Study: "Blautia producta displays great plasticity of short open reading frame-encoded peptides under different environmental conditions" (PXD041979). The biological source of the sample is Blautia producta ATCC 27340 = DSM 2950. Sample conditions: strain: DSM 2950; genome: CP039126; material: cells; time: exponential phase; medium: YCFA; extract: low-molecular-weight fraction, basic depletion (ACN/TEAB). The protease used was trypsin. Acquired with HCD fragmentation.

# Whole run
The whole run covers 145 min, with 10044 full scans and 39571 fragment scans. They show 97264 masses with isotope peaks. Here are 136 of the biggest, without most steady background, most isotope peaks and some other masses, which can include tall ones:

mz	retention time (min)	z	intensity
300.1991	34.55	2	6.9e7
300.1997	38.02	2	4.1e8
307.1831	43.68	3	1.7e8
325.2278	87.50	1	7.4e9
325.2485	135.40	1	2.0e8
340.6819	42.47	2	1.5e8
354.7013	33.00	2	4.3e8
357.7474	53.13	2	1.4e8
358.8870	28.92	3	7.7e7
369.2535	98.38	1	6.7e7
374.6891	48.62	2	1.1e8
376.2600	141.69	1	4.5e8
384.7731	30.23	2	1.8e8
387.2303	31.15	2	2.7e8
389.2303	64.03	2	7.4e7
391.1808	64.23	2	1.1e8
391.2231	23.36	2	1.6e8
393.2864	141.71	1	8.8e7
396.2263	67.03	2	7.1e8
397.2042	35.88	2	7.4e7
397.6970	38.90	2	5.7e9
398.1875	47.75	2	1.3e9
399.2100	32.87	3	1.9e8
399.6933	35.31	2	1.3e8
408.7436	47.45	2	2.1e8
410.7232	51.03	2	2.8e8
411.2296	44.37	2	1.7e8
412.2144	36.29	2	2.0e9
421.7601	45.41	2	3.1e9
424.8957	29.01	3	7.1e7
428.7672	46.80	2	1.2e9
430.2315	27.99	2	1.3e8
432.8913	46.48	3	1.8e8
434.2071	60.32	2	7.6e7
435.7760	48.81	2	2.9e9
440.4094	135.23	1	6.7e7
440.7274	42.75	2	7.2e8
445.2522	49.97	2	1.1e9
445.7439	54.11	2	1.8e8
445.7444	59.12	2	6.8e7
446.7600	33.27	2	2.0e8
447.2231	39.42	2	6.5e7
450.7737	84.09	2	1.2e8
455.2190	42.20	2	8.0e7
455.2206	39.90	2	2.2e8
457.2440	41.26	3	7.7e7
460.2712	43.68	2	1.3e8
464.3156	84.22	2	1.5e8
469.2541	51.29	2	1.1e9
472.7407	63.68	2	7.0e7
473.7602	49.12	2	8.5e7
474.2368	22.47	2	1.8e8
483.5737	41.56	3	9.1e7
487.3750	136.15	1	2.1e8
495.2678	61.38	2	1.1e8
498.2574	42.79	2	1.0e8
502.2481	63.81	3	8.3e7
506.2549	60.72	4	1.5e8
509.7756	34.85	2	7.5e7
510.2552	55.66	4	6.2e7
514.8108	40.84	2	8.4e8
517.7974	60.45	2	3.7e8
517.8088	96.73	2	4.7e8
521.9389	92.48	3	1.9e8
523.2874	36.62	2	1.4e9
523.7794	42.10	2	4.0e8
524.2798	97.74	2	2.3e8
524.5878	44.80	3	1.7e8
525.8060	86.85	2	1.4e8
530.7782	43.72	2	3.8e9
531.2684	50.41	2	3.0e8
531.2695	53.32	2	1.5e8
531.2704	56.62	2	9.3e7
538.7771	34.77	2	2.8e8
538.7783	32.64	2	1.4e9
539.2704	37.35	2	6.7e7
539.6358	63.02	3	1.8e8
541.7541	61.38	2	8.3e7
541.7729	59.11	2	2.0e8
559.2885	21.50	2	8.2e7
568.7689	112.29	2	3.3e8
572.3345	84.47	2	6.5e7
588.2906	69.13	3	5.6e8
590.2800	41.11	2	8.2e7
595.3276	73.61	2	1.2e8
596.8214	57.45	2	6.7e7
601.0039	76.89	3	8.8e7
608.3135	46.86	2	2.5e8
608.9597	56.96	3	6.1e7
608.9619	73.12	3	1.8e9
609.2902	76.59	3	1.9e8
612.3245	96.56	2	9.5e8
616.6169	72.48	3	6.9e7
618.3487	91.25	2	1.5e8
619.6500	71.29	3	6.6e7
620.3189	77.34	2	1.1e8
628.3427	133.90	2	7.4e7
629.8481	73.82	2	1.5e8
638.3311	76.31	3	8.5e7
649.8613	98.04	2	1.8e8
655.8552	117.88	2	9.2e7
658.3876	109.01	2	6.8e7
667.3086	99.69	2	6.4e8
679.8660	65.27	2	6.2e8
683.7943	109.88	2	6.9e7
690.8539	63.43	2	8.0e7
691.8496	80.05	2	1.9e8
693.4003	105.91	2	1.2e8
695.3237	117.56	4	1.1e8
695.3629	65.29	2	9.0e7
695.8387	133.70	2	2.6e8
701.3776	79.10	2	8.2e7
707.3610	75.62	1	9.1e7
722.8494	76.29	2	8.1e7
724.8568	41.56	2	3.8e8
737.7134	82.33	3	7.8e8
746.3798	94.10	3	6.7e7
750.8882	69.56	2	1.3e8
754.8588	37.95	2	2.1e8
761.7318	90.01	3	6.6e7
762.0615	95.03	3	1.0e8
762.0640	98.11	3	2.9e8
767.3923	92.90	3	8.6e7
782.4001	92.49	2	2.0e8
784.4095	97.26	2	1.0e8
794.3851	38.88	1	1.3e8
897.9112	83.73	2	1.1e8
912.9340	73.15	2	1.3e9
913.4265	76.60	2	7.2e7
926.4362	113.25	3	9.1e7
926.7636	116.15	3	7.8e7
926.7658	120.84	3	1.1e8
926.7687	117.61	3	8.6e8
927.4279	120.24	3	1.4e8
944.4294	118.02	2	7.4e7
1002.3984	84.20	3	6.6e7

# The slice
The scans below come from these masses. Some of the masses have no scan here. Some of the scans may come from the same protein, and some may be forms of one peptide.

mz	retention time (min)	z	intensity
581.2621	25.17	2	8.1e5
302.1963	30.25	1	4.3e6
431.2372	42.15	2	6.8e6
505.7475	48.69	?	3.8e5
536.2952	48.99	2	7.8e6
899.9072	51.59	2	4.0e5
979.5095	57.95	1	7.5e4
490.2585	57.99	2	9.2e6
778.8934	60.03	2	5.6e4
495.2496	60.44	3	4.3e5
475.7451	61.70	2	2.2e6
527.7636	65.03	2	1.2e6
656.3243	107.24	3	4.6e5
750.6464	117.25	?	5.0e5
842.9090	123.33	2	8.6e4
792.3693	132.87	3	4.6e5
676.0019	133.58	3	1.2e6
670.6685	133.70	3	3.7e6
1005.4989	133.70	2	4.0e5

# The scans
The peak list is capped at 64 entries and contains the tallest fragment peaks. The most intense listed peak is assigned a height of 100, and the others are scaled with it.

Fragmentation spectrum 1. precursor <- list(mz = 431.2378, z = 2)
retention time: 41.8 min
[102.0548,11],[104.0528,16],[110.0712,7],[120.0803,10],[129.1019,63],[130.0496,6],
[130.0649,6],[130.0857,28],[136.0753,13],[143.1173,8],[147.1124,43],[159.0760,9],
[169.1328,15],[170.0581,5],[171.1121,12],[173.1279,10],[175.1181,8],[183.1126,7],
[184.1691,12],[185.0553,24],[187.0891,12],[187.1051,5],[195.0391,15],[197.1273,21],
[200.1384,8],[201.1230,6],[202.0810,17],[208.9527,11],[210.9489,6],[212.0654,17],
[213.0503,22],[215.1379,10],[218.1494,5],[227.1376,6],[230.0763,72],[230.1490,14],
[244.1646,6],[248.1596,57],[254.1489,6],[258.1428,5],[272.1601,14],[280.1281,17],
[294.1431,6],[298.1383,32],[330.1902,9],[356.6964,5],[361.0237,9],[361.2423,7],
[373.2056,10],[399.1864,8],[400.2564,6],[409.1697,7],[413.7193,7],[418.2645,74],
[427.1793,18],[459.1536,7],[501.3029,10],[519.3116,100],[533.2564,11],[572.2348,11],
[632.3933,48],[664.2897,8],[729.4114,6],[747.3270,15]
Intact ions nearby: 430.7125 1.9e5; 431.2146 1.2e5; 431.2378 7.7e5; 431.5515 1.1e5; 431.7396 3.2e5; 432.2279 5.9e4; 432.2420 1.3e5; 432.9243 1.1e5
Peptide matches:
- DNITGLTK 0.99
Labelled peaks:
  147.11 y1
  248.16 y2
  361.24 y3
  418.26 y4
  519.31 y5
  632.39 y6
  230.08 b2
  129.10 y1-H2O
  130.09 y1-NH3
  230.15 y2-H2O
  400.26 y4-H2O
  201.12 y4-NH3++
  501.30 y5-H2O
  729.41 y7-NH3
  212.07 b2-H2O
  213.05 b2-NH3
  427.18 b4-NH3
  202.08 a2
  143.12 int. GL-CO
  159.08 int. TG
  171.11 int. GL
  197.13 int. IT-H2O
  215.14 int. IT
  254.15 int. ITG-H2O
  272.16 int. ITG
  373.21 int. TGLT

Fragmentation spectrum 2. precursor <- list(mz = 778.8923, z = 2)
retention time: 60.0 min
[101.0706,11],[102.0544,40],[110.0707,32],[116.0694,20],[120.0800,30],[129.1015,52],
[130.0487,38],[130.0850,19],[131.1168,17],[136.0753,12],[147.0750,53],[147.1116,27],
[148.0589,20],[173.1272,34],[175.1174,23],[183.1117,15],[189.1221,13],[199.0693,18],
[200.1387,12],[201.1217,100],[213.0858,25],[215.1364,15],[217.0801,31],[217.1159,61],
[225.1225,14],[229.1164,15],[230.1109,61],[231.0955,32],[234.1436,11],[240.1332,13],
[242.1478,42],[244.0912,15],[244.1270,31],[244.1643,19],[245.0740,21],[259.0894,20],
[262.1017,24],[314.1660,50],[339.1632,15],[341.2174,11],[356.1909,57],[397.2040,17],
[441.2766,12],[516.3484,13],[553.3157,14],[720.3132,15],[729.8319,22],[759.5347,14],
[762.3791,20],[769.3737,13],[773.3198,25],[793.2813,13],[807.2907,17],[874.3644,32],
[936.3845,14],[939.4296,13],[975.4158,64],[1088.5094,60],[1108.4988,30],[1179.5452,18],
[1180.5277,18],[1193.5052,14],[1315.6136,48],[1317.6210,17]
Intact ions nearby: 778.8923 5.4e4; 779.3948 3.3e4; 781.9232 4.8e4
Peptide matches:
- IQNILTTSDSSYSK 0.99
Labelled peaks:
  147.11 y1
  234.14 y2
  397.20 y3
  773.32 y7
  874.36 y8
  975.42 y9
  1088.51 y10
  1315.61 y12
  242.15 b2
  356.19 b3
  129.10 y1-H2O
  130.09 y1-NH3
  217.12 y2-NH3
  225.12 b2-NH3
  339.16 b3-NH3
  341.22 int. NIL
  101.07 Imm-Q
  136.08 Imm-Y

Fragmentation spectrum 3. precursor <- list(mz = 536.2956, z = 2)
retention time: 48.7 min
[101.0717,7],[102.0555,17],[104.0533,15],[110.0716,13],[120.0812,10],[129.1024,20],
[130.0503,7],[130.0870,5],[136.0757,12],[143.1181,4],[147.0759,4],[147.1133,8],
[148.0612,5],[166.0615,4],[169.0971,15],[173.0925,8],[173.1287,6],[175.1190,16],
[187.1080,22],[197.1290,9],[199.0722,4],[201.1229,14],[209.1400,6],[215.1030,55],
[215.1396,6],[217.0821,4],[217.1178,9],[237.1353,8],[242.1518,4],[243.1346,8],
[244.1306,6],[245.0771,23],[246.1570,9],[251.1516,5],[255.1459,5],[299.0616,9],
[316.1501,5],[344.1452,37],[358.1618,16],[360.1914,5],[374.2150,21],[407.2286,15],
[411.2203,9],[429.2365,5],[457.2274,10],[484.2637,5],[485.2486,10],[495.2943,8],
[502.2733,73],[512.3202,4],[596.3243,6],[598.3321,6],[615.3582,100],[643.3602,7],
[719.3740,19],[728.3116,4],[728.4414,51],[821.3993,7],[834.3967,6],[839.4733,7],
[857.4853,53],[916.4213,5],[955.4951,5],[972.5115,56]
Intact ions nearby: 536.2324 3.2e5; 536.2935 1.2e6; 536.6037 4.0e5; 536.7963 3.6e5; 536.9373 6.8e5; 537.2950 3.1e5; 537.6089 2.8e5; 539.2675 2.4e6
Peptide matches:
- VDELLQQAR 0.99
Labelled peaks:
  175.12 y1
  246.16 y2
  374.22 y3
  502.27 y4
  615.36 y5
  728.44 y6
  857.49 y7
  972.51 y8
  215.10 b2
  344.15 b3
  457.23 b4
  484.26 y4-H2O
  485.25 y4-NH3
  598.33 y5-NH3
  839.47 y7-H2O
  187.11 a2
  316.15 a3
  429.24 a4
  215.14 int. EL-CO
  217.08 int. DE-CO
  242.15 int. LQ
  243.13 int. EL
  245.08 int. DE
  358.16 int. DEL
  101.07 Imm-Q
  102.06 Imm-E
Probable co-eluting peptide: KVVANMMDPNTPYK (3+, m/z 536.60): y1 147.11, y3 407.23, b5 512.32, b6 643.36, y6 719.37, y7 834.40

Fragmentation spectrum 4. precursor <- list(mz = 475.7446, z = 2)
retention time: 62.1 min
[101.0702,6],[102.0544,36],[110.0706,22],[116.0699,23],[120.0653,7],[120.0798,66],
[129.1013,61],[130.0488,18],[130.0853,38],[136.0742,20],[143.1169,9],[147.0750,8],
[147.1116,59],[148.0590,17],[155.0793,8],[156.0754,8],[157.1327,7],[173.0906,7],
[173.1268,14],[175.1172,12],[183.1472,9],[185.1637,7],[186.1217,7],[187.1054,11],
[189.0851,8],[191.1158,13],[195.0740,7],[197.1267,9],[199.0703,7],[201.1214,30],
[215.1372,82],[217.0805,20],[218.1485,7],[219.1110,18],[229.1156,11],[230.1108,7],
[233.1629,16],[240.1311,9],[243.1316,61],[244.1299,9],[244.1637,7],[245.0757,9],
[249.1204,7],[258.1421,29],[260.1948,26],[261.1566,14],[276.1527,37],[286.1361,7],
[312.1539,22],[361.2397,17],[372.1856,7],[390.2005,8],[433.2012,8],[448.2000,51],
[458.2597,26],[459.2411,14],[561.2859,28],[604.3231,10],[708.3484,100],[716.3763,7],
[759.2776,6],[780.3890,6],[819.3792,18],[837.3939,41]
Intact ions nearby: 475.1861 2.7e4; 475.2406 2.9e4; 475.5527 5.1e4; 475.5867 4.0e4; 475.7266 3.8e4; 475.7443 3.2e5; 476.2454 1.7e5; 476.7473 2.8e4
Peptide matches:
- IEFLGDEK 0.99
Labelled peaks:
  147.11 y1
  276.15 y2
  448.20 y4
  561.29 y5
  708.35 y6
  837.39 y7
  243.13 b2
  390.20 b3
  129.10 y1-H2O
  130.09 y1-NH3
  258.14 y2-H2O
  819.38 y7-H2O
  372.19 b3-H2O
  215.14 a2
  217.08 int. DE-CO
  233.16 int. FL-CO
  245.08 int. DE
  261.16 int. FL
  286.14 int. LGD
  433.20 int. FLGD
  102.05 Imm-E
  120.08 Imm-F

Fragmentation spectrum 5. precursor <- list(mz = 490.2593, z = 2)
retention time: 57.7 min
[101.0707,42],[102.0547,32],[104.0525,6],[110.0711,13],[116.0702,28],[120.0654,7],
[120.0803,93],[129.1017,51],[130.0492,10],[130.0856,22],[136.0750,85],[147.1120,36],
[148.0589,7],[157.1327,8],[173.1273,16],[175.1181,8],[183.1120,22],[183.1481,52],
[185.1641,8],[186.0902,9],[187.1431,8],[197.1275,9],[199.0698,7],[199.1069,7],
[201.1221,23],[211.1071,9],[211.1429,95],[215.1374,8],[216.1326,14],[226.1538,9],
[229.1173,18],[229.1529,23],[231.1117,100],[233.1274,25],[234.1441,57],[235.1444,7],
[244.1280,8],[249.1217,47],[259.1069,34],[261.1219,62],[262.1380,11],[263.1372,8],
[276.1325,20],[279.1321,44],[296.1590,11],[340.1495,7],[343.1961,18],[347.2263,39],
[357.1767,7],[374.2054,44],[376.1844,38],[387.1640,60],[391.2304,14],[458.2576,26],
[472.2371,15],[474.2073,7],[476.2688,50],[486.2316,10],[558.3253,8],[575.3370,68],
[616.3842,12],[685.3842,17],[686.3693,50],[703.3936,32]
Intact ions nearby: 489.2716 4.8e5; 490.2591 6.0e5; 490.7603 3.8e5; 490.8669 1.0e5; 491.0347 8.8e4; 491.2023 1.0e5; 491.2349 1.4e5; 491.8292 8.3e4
Peptide matches:
- EFQVELSK 0.99
Labelled peaks:
  147.11 y1
  234.14 y2
  347.23 y3
  476.27 y4
  575.34 y5
  703.39 y6
  129.10 y1-H2O
  130.09 y1-NH3
  216.13 y2-H2O
  458.26 y4-H2O
  685.38 y6-H2O
  686.37 y6-NH3
  343.20 y6-H2O++
  259.11 b2-H2O
  387.16 b3-H2O
  486.23 b4-H2O
  102.05 a1
  249.12 a2
  173.13 int. LS-CO
  183.11 int. LS-H2O
  201.12 int. LS
  211.11 int. VE-H2O
  229.12 int. VE
  276.13 int. FQ
  357.18 int. QVE
  101.07 Imm-Q
  120.08 Imm-F

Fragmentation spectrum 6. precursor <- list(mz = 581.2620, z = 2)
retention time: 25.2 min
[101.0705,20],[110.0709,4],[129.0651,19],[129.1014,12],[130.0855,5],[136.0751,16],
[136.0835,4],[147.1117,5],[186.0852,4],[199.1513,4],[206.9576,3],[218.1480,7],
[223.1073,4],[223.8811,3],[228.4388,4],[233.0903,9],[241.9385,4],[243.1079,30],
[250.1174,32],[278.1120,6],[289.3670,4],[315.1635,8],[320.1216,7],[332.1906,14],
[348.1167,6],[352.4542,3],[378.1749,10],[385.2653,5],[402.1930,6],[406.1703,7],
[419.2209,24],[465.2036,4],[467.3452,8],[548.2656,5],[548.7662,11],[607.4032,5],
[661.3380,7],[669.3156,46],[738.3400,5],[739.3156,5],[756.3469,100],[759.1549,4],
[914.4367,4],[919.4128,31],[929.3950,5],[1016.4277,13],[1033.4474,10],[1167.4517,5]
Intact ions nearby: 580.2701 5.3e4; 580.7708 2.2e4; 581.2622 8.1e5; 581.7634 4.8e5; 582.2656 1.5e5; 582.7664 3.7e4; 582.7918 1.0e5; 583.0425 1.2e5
Peptide matches:
- GANYSSYSNAK 0.99
Labelled peaks:
  147.11 y1
  218.15 y2
  332.19 y3
  419.22 y4
  669.32 y6
  756.35 y7
  919.41 y8
  1033.45 y9
  129.07 b2
  243.11 b3
  406.17 b4
  129.10 y1-H2O
  130.09 y1-NH3
  315.16 y3-NH3
  402.19 y4-NH3
  738.34 y7-H2O
  739.32 y7-NH3
  1016.43 y9-NH3
  101.07 a2
  378.17 a4
  186.09 int. AN
  250.12 int. NY-CO
  278.11 int. NY
  136.08 Imm-Y

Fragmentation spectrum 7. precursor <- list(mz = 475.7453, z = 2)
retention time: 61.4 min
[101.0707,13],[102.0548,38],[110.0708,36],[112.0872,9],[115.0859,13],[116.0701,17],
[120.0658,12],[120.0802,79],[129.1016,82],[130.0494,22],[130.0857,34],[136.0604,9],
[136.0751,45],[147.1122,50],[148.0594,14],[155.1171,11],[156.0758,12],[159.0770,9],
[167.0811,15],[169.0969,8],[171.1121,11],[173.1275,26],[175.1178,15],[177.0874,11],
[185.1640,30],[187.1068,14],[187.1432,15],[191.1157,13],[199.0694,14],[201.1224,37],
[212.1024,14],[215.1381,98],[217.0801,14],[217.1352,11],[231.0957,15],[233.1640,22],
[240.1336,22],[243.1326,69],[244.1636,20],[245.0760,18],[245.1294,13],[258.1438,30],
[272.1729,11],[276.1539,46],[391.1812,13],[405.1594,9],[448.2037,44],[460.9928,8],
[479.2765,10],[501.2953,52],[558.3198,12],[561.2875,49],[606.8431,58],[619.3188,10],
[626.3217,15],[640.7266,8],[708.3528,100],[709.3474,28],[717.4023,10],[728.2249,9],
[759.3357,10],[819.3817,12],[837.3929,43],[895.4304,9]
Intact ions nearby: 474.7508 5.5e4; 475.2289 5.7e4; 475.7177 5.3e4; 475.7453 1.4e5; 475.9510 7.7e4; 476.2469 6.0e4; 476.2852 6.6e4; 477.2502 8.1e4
The same precursor as scan 4. Shared peaks include that scan's b2, y1, y2, y4, y5, y6 and y7.
Peptide matches:
- IEFLGDEK 0.99
Labelled peaks:
  147.11 y1
  276.15 y2
  391.18 y3
  448.20 y4
  561.29 y5
  708.35 y6
  837.39 y7
  243.13 b2
  129.10 y1-H2O
  130.09 y1-NH3
  258.14 y2-H2O
  819.38 y7-H2O
  215.14 a2
  171.11 int. LG
  217.08 int. DE-CO
  245.08 int. DE
  102.05 Imm-E
  120.08 Imm-F

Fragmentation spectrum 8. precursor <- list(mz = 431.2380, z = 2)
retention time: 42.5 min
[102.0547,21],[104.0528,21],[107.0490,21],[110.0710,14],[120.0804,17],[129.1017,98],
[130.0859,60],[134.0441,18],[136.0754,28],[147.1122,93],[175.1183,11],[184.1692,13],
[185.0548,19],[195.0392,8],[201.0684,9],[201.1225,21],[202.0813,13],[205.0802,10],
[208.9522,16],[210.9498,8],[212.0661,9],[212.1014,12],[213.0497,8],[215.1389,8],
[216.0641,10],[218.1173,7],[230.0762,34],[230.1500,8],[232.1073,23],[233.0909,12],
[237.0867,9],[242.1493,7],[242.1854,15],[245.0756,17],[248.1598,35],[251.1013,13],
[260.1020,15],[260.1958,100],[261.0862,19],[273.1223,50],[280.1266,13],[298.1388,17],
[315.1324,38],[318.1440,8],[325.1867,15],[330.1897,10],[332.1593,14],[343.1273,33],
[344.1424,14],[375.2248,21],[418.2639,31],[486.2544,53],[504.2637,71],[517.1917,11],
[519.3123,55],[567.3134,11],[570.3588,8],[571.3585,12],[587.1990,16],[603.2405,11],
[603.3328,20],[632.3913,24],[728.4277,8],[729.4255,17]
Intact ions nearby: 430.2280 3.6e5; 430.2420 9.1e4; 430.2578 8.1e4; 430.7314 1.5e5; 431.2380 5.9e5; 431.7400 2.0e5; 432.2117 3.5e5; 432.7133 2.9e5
The same precursor as scan 1. Recurring here: that scan's b2, y1, y2, y4, y5 and y6.
Peptide matches:
- DNITGLTK 0.99
Labelled peaks:
  147.11 y1
  248.16 y2
  418.26 y4
  519.31 y5
  632.39 y6
  230.08 b2
  129.10 y1-H2O
  130.09 y1-NH3
  230.15 y2-H2O
  201.12 y4-NH3++
  728.43 y7-H2O
  212.07 b2-H2O
  213.05 b2-NH3
  202.08 a2

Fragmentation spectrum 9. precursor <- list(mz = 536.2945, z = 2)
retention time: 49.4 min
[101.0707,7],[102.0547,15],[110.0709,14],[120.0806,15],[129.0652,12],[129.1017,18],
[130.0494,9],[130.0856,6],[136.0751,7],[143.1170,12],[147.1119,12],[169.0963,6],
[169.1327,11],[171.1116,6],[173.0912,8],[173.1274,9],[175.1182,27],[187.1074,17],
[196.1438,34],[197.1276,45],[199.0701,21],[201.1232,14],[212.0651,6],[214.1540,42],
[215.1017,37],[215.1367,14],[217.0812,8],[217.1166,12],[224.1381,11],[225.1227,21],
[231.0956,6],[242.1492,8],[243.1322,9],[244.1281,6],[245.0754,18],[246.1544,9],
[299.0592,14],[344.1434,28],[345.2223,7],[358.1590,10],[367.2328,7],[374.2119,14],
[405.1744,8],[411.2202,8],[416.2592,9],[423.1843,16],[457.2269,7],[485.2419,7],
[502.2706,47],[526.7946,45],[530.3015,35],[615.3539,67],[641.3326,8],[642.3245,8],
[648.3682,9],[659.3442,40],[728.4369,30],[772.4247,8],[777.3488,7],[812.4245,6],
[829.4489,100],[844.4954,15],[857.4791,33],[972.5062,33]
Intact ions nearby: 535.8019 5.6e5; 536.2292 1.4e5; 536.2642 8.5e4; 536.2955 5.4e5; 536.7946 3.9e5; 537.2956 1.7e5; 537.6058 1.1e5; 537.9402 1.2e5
Same precursor as scan 3. Recurring here: that scan's y1, y2, y3, y4, y5, y6, y7 and y8.
Peptide matches:
- VDELLQQAR 0.99
Labelled peaks:
  175.12 y1
  246.15 y2
  374.21 y3
  502.27 y4
  615.35 y5
  728.44 y6
  857.48 y7
  972.51 y8
  215.10 b2
  344.14 b3
  457.23 b4
  485.24 y4-NH3
  187.11 a2
  358.16 int. DEL
  101.07 Imm-Q
  102.05 Imm-E

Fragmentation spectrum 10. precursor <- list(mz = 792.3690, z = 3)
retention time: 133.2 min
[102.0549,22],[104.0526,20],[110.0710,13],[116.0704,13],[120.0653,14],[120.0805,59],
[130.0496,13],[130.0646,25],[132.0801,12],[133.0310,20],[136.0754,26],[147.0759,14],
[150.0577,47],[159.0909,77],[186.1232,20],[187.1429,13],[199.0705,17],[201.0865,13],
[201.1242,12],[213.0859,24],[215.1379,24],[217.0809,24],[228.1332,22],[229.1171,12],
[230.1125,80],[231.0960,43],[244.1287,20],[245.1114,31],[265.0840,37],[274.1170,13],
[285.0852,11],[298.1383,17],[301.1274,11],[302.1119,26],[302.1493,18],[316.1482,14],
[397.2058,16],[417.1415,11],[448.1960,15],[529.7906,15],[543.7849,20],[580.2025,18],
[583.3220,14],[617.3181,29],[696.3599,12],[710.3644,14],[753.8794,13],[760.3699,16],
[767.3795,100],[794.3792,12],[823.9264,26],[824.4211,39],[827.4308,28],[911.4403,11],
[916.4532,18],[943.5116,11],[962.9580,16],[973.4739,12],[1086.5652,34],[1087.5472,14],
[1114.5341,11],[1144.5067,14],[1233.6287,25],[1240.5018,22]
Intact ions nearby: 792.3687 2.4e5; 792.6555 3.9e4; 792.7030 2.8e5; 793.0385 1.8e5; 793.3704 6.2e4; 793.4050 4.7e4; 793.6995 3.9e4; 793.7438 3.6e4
Peptide matches:
- DTVLGHHGVGIFWNIYDWDM 0.99
Labelled peaks:
  150.06 y1
  265.08 y2
  217.08 b2
  316.15 b3
  760.37 b7
  916.45 b9
  973.47 b10
  1086.57 b11
  543.78 b11++
  1233.63 b12
  617.32 b12++
  710.36 b13++
  767.38 b14++
  823.93 b15++
  962.96 b17++
  199.07 b2-H2O
  298.14 b3-H2O
  201.12 int. TV
  228.13 int. NI
  274.12 int. DW-CO
  301.13 int. WN
  302.11 int. DW
  417.14 int. DWD
  448.20 int. FWN
  580.20 int. YDWD
  104.05 Imm-M
  110.07 Imm-H
  120.08 Imm-F
  136.08 Imm-Y
  159.09 Imm-W
  824.42 b15++ isotope

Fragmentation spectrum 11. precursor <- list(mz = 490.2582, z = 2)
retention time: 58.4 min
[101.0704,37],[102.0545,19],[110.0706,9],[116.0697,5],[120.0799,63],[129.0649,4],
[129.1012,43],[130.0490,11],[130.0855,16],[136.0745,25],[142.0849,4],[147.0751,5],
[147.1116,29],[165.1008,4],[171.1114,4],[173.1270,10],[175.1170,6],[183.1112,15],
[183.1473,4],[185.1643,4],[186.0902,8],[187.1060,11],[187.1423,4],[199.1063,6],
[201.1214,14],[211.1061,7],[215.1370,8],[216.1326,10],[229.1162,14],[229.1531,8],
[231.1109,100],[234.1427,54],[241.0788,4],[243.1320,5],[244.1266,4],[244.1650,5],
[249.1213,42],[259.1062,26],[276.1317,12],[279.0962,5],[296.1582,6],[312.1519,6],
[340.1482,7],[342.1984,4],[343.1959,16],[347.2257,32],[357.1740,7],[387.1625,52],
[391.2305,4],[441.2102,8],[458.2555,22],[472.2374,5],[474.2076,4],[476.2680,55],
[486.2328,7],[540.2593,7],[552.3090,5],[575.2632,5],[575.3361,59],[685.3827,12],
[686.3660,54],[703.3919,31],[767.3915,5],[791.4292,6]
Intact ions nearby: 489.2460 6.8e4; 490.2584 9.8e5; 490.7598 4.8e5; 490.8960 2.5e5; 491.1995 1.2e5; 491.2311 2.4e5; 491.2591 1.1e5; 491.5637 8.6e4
Same precursor as scan 5. The peaks in common include that scan's y1, y2, y3, y4, y5 and y6.
Peptide matches:
- EFQVELSK 0.99
Labelled peaks:
  147.11 y1
  234.14 y2
  347.23 y3
  476.27 y4
  575.34 y5
  703.39 y6
  129.10 y1-H2O
  130.09 y1-NH3
  216.13 y2-H2O
  458.26 y4-H2O
  685.38 y6-H2O
  686.37 y6-NH3
  343.20 y6-H2O++
  259.11 b2-H2O
  387.16 b3-H2O
  486.23 b4-H2O
  102.05 a1
  249.12 a2
  173.13 int. LS-CO
  183.11 int. LS-H2O
  201.12 int. LS
  211.11 int. VE-H2O
  215.14 int. EL-CO
  229.12 int. VE
  243.13 int. EL
  276.13 int. FQ
  342.20 int. VEL
  357.17 int. QVE
  101.07 Imm-Q
  120.08 Imm-F

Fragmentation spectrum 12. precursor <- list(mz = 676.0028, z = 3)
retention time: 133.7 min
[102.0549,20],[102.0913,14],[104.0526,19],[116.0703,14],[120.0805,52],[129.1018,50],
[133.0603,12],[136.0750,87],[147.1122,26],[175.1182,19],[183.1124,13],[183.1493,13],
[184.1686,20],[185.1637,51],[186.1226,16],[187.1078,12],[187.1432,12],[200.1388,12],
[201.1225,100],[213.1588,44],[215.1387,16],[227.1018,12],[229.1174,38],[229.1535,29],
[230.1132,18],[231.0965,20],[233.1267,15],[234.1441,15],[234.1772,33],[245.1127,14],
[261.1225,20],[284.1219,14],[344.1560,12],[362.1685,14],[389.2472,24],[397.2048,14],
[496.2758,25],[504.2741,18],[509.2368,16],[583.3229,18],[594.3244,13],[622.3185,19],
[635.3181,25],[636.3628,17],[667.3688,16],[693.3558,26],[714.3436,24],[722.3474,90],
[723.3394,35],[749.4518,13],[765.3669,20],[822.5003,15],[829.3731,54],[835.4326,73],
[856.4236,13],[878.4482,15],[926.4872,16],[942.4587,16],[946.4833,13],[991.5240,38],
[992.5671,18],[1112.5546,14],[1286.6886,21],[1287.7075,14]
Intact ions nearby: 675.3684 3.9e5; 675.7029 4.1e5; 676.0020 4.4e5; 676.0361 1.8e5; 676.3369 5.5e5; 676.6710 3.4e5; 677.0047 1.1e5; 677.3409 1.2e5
Peptide matches:
- DLPYTFIAYIDAM[Oxidation]YVSK 0.90
Labelled peaks:
  147.11 y1
  234.14 y2
  496.28 y4
  714.34 y6
  829.37 y7
  942.46 y8
  229.12 b2
  129.10 y1-H2O
  1112.55 y10-CH4SO
  201.12 a2
  362.17 int. PYT
  509.24 int. PYTF
  622.32 int. PYTFI
  693.36 int. PYTFIA
  104.05 Imm-M
  120.08 Imm-F
  136.08 Imm-Y

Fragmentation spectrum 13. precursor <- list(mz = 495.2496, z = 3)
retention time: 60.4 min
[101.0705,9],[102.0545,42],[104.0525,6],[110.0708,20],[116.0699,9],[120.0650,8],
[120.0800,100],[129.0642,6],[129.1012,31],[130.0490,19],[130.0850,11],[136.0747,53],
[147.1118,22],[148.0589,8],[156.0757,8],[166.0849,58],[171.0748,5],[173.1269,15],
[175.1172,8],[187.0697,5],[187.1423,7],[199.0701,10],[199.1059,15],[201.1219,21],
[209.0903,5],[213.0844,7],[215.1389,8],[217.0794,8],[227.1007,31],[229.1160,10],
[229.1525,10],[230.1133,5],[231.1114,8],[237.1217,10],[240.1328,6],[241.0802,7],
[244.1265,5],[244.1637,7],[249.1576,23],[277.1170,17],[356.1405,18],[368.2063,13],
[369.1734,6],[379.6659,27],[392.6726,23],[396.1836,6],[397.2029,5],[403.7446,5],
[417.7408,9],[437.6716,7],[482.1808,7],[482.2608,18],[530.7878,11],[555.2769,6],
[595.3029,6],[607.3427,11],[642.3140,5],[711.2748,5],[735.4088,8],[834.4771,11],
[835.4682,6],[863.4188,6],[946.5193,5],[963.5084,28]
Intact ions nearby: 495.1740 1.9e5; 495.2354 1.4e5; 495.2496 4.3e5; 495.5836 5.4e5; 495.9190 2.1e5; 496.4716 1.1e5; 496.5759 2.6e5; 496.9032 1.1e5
Peptide matches:
- KEVHLQVEPEEF 0.75
Labelled peaks:
  166.08 y1
  607.34 b5
  735.41 b6
  368.21 b6++
  834.48 b7
  417.74 b7++
  963.51 b8
  482.26 b8++
  530.79 b9++
  595.30 b10++
  277.12 y2-H2O
  240.13 b2-H2O
  356.14 int. EPE
  101.07 Imm-Q
  102.05 Imm-E
  110.07 Imm-H
  120.08 Imm-F

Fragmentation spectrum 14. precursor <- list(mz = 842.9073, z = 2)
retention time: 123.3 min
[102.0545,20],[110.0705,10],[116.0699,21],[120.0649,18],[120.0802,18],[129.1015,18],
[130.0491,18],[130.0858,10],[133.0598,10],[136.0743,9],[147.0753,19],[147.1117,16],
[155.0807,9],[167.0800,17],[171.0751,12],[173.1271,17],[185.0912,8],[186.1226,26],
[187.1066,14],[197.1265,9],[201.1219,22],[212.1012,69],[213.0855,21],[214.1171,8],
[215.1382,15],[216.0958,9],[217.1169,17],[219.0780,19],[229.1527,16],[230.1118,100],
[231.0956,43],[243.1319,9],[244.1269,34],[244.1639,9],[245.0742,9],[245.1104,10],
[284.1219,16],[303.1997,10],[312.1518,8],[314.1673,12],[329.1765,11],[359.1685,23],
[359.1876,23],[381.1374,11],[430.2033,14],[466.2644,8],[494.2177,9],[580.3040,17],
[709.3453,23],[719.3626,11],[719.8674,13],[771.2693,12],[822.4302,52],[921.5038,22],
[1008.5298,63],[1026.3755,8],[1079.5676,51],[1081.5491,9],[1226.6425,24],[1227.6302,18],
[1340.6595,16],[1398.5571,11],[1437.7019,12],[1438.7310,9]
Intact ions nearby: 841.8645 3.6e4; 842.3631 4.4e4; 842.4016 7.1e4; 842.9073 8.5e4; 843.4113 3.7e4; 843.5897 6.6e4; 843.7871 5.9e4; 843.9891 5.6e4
Peptide matches:
- DMPNFASVLENYGVK as its M+1 isotope 0.99
Labelled peaks:
  147.11 y1
  303.20 y3
  466.26 y4
  580.30 y5
  709.35 y6
  822.43 y7
  921.50 y8
  1008.53 y9
  1079.57 y10
  1226.64 y11
  1340.66 y12
  719.36 y13++
  129.10 y1-H2O
  130.09 y1-NH3
  229.15 y2-NH3
  219.08 a2
  359.17 int. PNF
  430.20 int. PNFA
  102.05 Imm-E
  120.08 Imm-F
  136.07 Imm-Y
  719.87 y13++ isotope

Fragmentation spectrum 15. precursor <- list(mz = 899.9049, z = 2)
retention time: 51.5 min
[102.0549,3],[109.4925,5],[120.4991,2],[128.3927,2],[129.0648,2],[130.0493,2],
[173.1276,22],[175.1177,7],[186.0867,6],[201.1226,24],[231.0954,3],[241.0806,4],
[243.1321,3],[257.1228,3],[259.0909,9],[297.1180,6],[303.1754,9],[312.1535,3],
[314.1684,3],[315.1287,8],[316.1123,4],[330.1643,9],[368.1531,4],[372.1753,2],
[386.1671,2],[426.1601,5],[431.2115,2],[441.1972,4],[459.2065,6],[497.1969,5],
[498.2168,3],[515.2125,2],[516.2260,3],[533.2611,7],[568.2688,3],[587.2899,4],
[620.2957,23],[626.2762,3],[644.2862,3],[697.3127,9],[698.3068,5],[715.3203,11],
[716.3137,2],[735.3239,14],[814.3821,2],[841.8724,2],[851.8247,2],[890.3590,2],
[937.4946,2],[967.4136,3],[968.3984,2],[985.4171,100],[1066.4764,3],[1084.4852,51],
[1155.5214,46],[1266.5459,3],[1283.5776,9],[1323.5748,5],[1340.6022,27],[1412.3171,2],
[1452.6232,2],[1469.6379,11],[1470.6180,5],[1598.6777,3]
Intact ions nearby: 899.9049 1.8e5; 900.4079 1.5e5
Peptide matches:
- SLEEGQAVSYDSTEGAR 0.75
Labelled peaks:
  175.12 y1
  303.18 y3
  533.26 y5
  620.30 y6
  735.32 y7
  985.42 y9
  1084.49 y10
  1155.52 y11
  1283.58 y12
  1340.60 y13
  1469.64 y14
  1598.68 y15
  201.12 b2
  330.16 b3
  459.21 b4
  516.23 b5
  644.29 b6
  715.32 b7
  814.38 b8
  1266.55 b12
  967.41 y9-H2O
  968.40 y9-NH3
  1066.48 y10-H2O
  1323.57 y13-NH3
  1452.62 y14-NH3
  312.15 b3-H2O
  441.20 b4-H2O
  498.22 b5-H2O
  626.28 b6-H2O
  697.31 b7-H2O
  173.13 a2
  431.21 a4
  129.06 int. GA
  186.09 int. GQ
  231.10 int. TE
  241.08 int. EE-H2O
  243.13 int. LE
  257.12 int. GQA
  259.09 int. EE
  297.12 int. EGQ-H2O
  315.13 int. EGQ
  316.11 int. EEG
  372.18 int. LEE
  386.17 int. EGQA
  102.05 Imm-E

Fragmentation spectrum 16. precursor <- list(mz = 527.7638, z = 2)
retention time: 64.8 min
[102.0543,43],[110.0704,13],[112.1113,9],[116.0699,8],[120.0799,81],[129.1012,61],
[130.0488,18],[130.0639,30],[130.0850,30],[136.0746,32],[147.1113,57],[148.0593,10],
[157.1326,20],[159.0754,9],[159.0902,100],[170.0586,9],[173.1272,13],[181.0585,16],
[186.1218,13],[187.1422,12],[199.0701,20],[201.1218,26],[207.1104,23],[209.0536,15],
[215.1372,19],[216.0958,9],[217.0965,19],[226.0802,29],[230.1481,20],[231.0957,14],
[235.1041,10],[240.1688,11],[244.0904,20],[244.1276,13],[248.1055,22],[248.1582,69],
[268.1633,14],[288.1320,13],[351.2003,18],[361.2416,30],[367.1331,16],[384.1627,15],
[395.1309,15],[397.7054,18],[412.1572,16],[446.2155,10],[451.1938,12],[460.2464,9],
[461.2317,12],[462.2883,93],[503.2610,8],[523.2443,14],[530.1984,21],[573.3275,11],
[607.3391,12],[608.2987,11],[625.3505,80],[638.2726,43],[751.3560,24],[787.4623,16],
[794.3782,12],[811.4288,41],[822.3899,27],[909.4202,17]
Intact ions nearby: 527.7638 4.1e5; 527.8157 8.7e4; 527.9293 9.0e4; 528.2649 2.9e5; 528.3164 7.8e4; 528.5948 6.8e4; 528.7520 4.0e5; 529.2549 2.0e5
Peptide matches:
- ENWYTLTK 0.99
Labelled peaks:
  147.11 y1
  248.16 y2
  361.24 y3
  462.29 y4
  625.35 y5
  811.43 y6
  244.09 b2
  129.10 y1-H2O
  130.09 y1-NH3
  230.15 y2-H2O
  607.34 y5-H2O
  397.71 y6-NH3++
  226.08 b2-H2O
  412.16 b3-H2O
  102.05 a1
  216.10 a2
  187.14 int. TL-CO
  215.14 int. TL
  451.19 int. WYT
  136.07 Imm-Y
  159.09 Imm-W

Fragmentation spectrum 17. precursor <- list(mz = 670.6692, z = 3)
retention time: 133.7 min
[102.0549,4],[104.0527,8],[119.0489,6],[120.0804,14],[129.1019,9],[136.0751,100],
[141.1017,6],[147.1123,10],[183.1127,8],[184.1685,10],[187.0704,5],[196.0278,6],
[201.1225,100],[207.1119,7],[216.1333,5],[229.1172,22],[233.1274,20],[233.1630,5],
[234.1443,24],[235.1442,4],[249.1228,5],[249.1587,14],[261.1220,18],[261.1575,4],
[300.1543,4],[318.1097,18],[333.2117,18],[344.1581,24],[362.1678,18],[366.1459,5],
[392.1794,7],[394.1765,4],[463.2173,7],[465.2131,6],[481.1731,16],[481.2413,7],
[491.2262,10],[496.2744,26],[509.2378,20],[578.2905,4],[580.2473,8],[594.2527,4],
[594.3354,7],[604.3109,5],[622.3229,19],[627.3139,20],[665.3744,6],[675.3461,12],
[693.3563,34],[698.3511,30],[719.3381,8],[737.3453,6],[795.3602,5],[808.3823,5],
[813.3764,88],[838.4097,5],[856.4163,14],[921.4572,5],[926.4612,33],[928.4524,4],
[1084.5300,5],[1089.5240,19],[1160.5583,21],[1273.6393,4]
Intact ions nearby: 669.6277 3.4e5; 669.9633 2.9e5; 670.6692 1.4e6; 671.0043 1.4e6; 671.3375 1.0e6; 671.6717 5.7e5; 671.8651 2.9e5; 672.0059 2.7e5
Against scan 12, this peptide measures about 16.00 Da lighter. Shared peaks include scan 12's b2, y1, y2 and y4. Moved by the same mass: that scan's y6 to 698.35, y7 to 813.38, y8 to 926.46.
Peptide matches:
- DLPYTFIAYIDAMYVSK 0.99
Labelled peaks:
  147.11 y1
  234.14 y2
  333.21 y3
  496.27 y4
  627.31 y5
  698.35 y6
  813.38 y7
  926.46 y8
  1089.52 y9
  1160.56 y10
  1273.64 y11
  229.12 b2
  737.35 b6
  1084.53 b9
  129.10 y1-H2O
  216.13 y2-H2O
  795.36 y7-H2O
  719.34 b6-H2O
  201.12 a2
  187.07 int. DA
  233.13 int. PY-CO
  233.16 int. FI-CO
  249.12 int. TF
  261.12 int. PY
  261.16 int. FI
  300.15 int. IDA
  318.11 int. DAM
  344.16 int. PYT-H2O
  362.17 int. PYT
  366.15 int. AMY
  392.18 int. YID
  394.18 int. MYV
  463.22 int. AYID
  465.21 int. AMYV
  481.17 int. DAMY
  509.24 int. PYTF
  622.32 int. PYTFI
  693.36 int. PYTFIA
  104.05 Imm-M
  120.08 Imm-F
  136.08 Imm-Y

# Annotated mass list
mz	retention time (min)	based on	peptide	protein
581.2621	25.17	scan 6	GANYSSYSNAK	ABC transporter substrate-binding protein (A0ABX6J4D7)
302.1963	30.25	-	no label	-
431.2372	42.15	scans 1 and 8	DNITGLTK	ABC transporter substrate-binding protein (A0ABX6J4D7)
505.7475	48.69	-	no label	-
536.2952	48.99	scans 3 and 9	VDELLQQAR	ABC transporter substrate-binding protein (A0ABX6J4D7)
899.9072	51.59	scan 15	SLEEGQAVSYDSTEGAR (uncertain)	-
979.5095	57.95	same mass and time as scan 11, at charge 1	EFQVELSK	ABC transporter substrate-binding protein (A0ABX6J4D7)
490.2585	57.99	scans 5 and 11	EFQVELSK	ABC transporter substrate-binding protein (A0ABX6J4D7)
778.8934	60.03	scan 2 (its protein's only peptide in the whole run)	IQNILTTSDSSYSK	GldG family protein (A0ABX6JKT5) (rests on one peptide)
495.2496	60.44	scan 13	KEVHLQVEPEEF (uncertain)	Uncharacterized protein (A0ABX6JEW4), if the peptide is right
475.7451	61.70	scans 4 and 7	IEFLGDEK	Uncharacterized protein (A0ABX6JEW4)
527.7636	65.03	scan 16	ENWYTLTK	Helix-turn-helix domain-containing protein (A0ABX6JEB0)
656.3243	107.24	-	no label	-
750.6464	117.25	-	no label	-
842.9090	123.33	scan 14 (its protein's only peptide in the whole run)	DMPNFASVLENYGVK as its M+1 isotope	GldG family protein (A0ABX6JKT5) (rests on one peptide)
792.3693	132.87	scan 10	DTVLGHHGVGIFWNIYDWDM	ABC transporter substrate-binding protein (A0ABX6J4D7)
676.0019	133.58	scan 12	DLPYTFIAYIDAM[Oxidation]YVSK	ABC transporter substrate-binding protein (A0ABX6J4D7)
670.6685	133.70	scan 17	DLPYTFIAYIDAMYVSK	ABC transporter substrate-binding protein (A0ABX6J4D7)
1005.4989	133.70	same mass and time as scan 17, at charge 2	DLPYTFIAYIDAMYVSK	ABC transporter substrate-binding protein (A0ABX6J4D7)

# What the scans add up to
- Scans 1, 3, 5, 6, 8, 9, 10, 11, 12 and 17: 6 peptides of ABC transporter substrate-binding protein (GXM18_05365, A0ABX6J4D7). These scans cover residues 442-461 and 475-527 of its 527 residues.
- Scans 2 and 14: 2 peptides of GldG family protein (GXM18_14690, A0ABX6JKT5). These scans cover residues 283-297 and 359-372 of its 499 residues.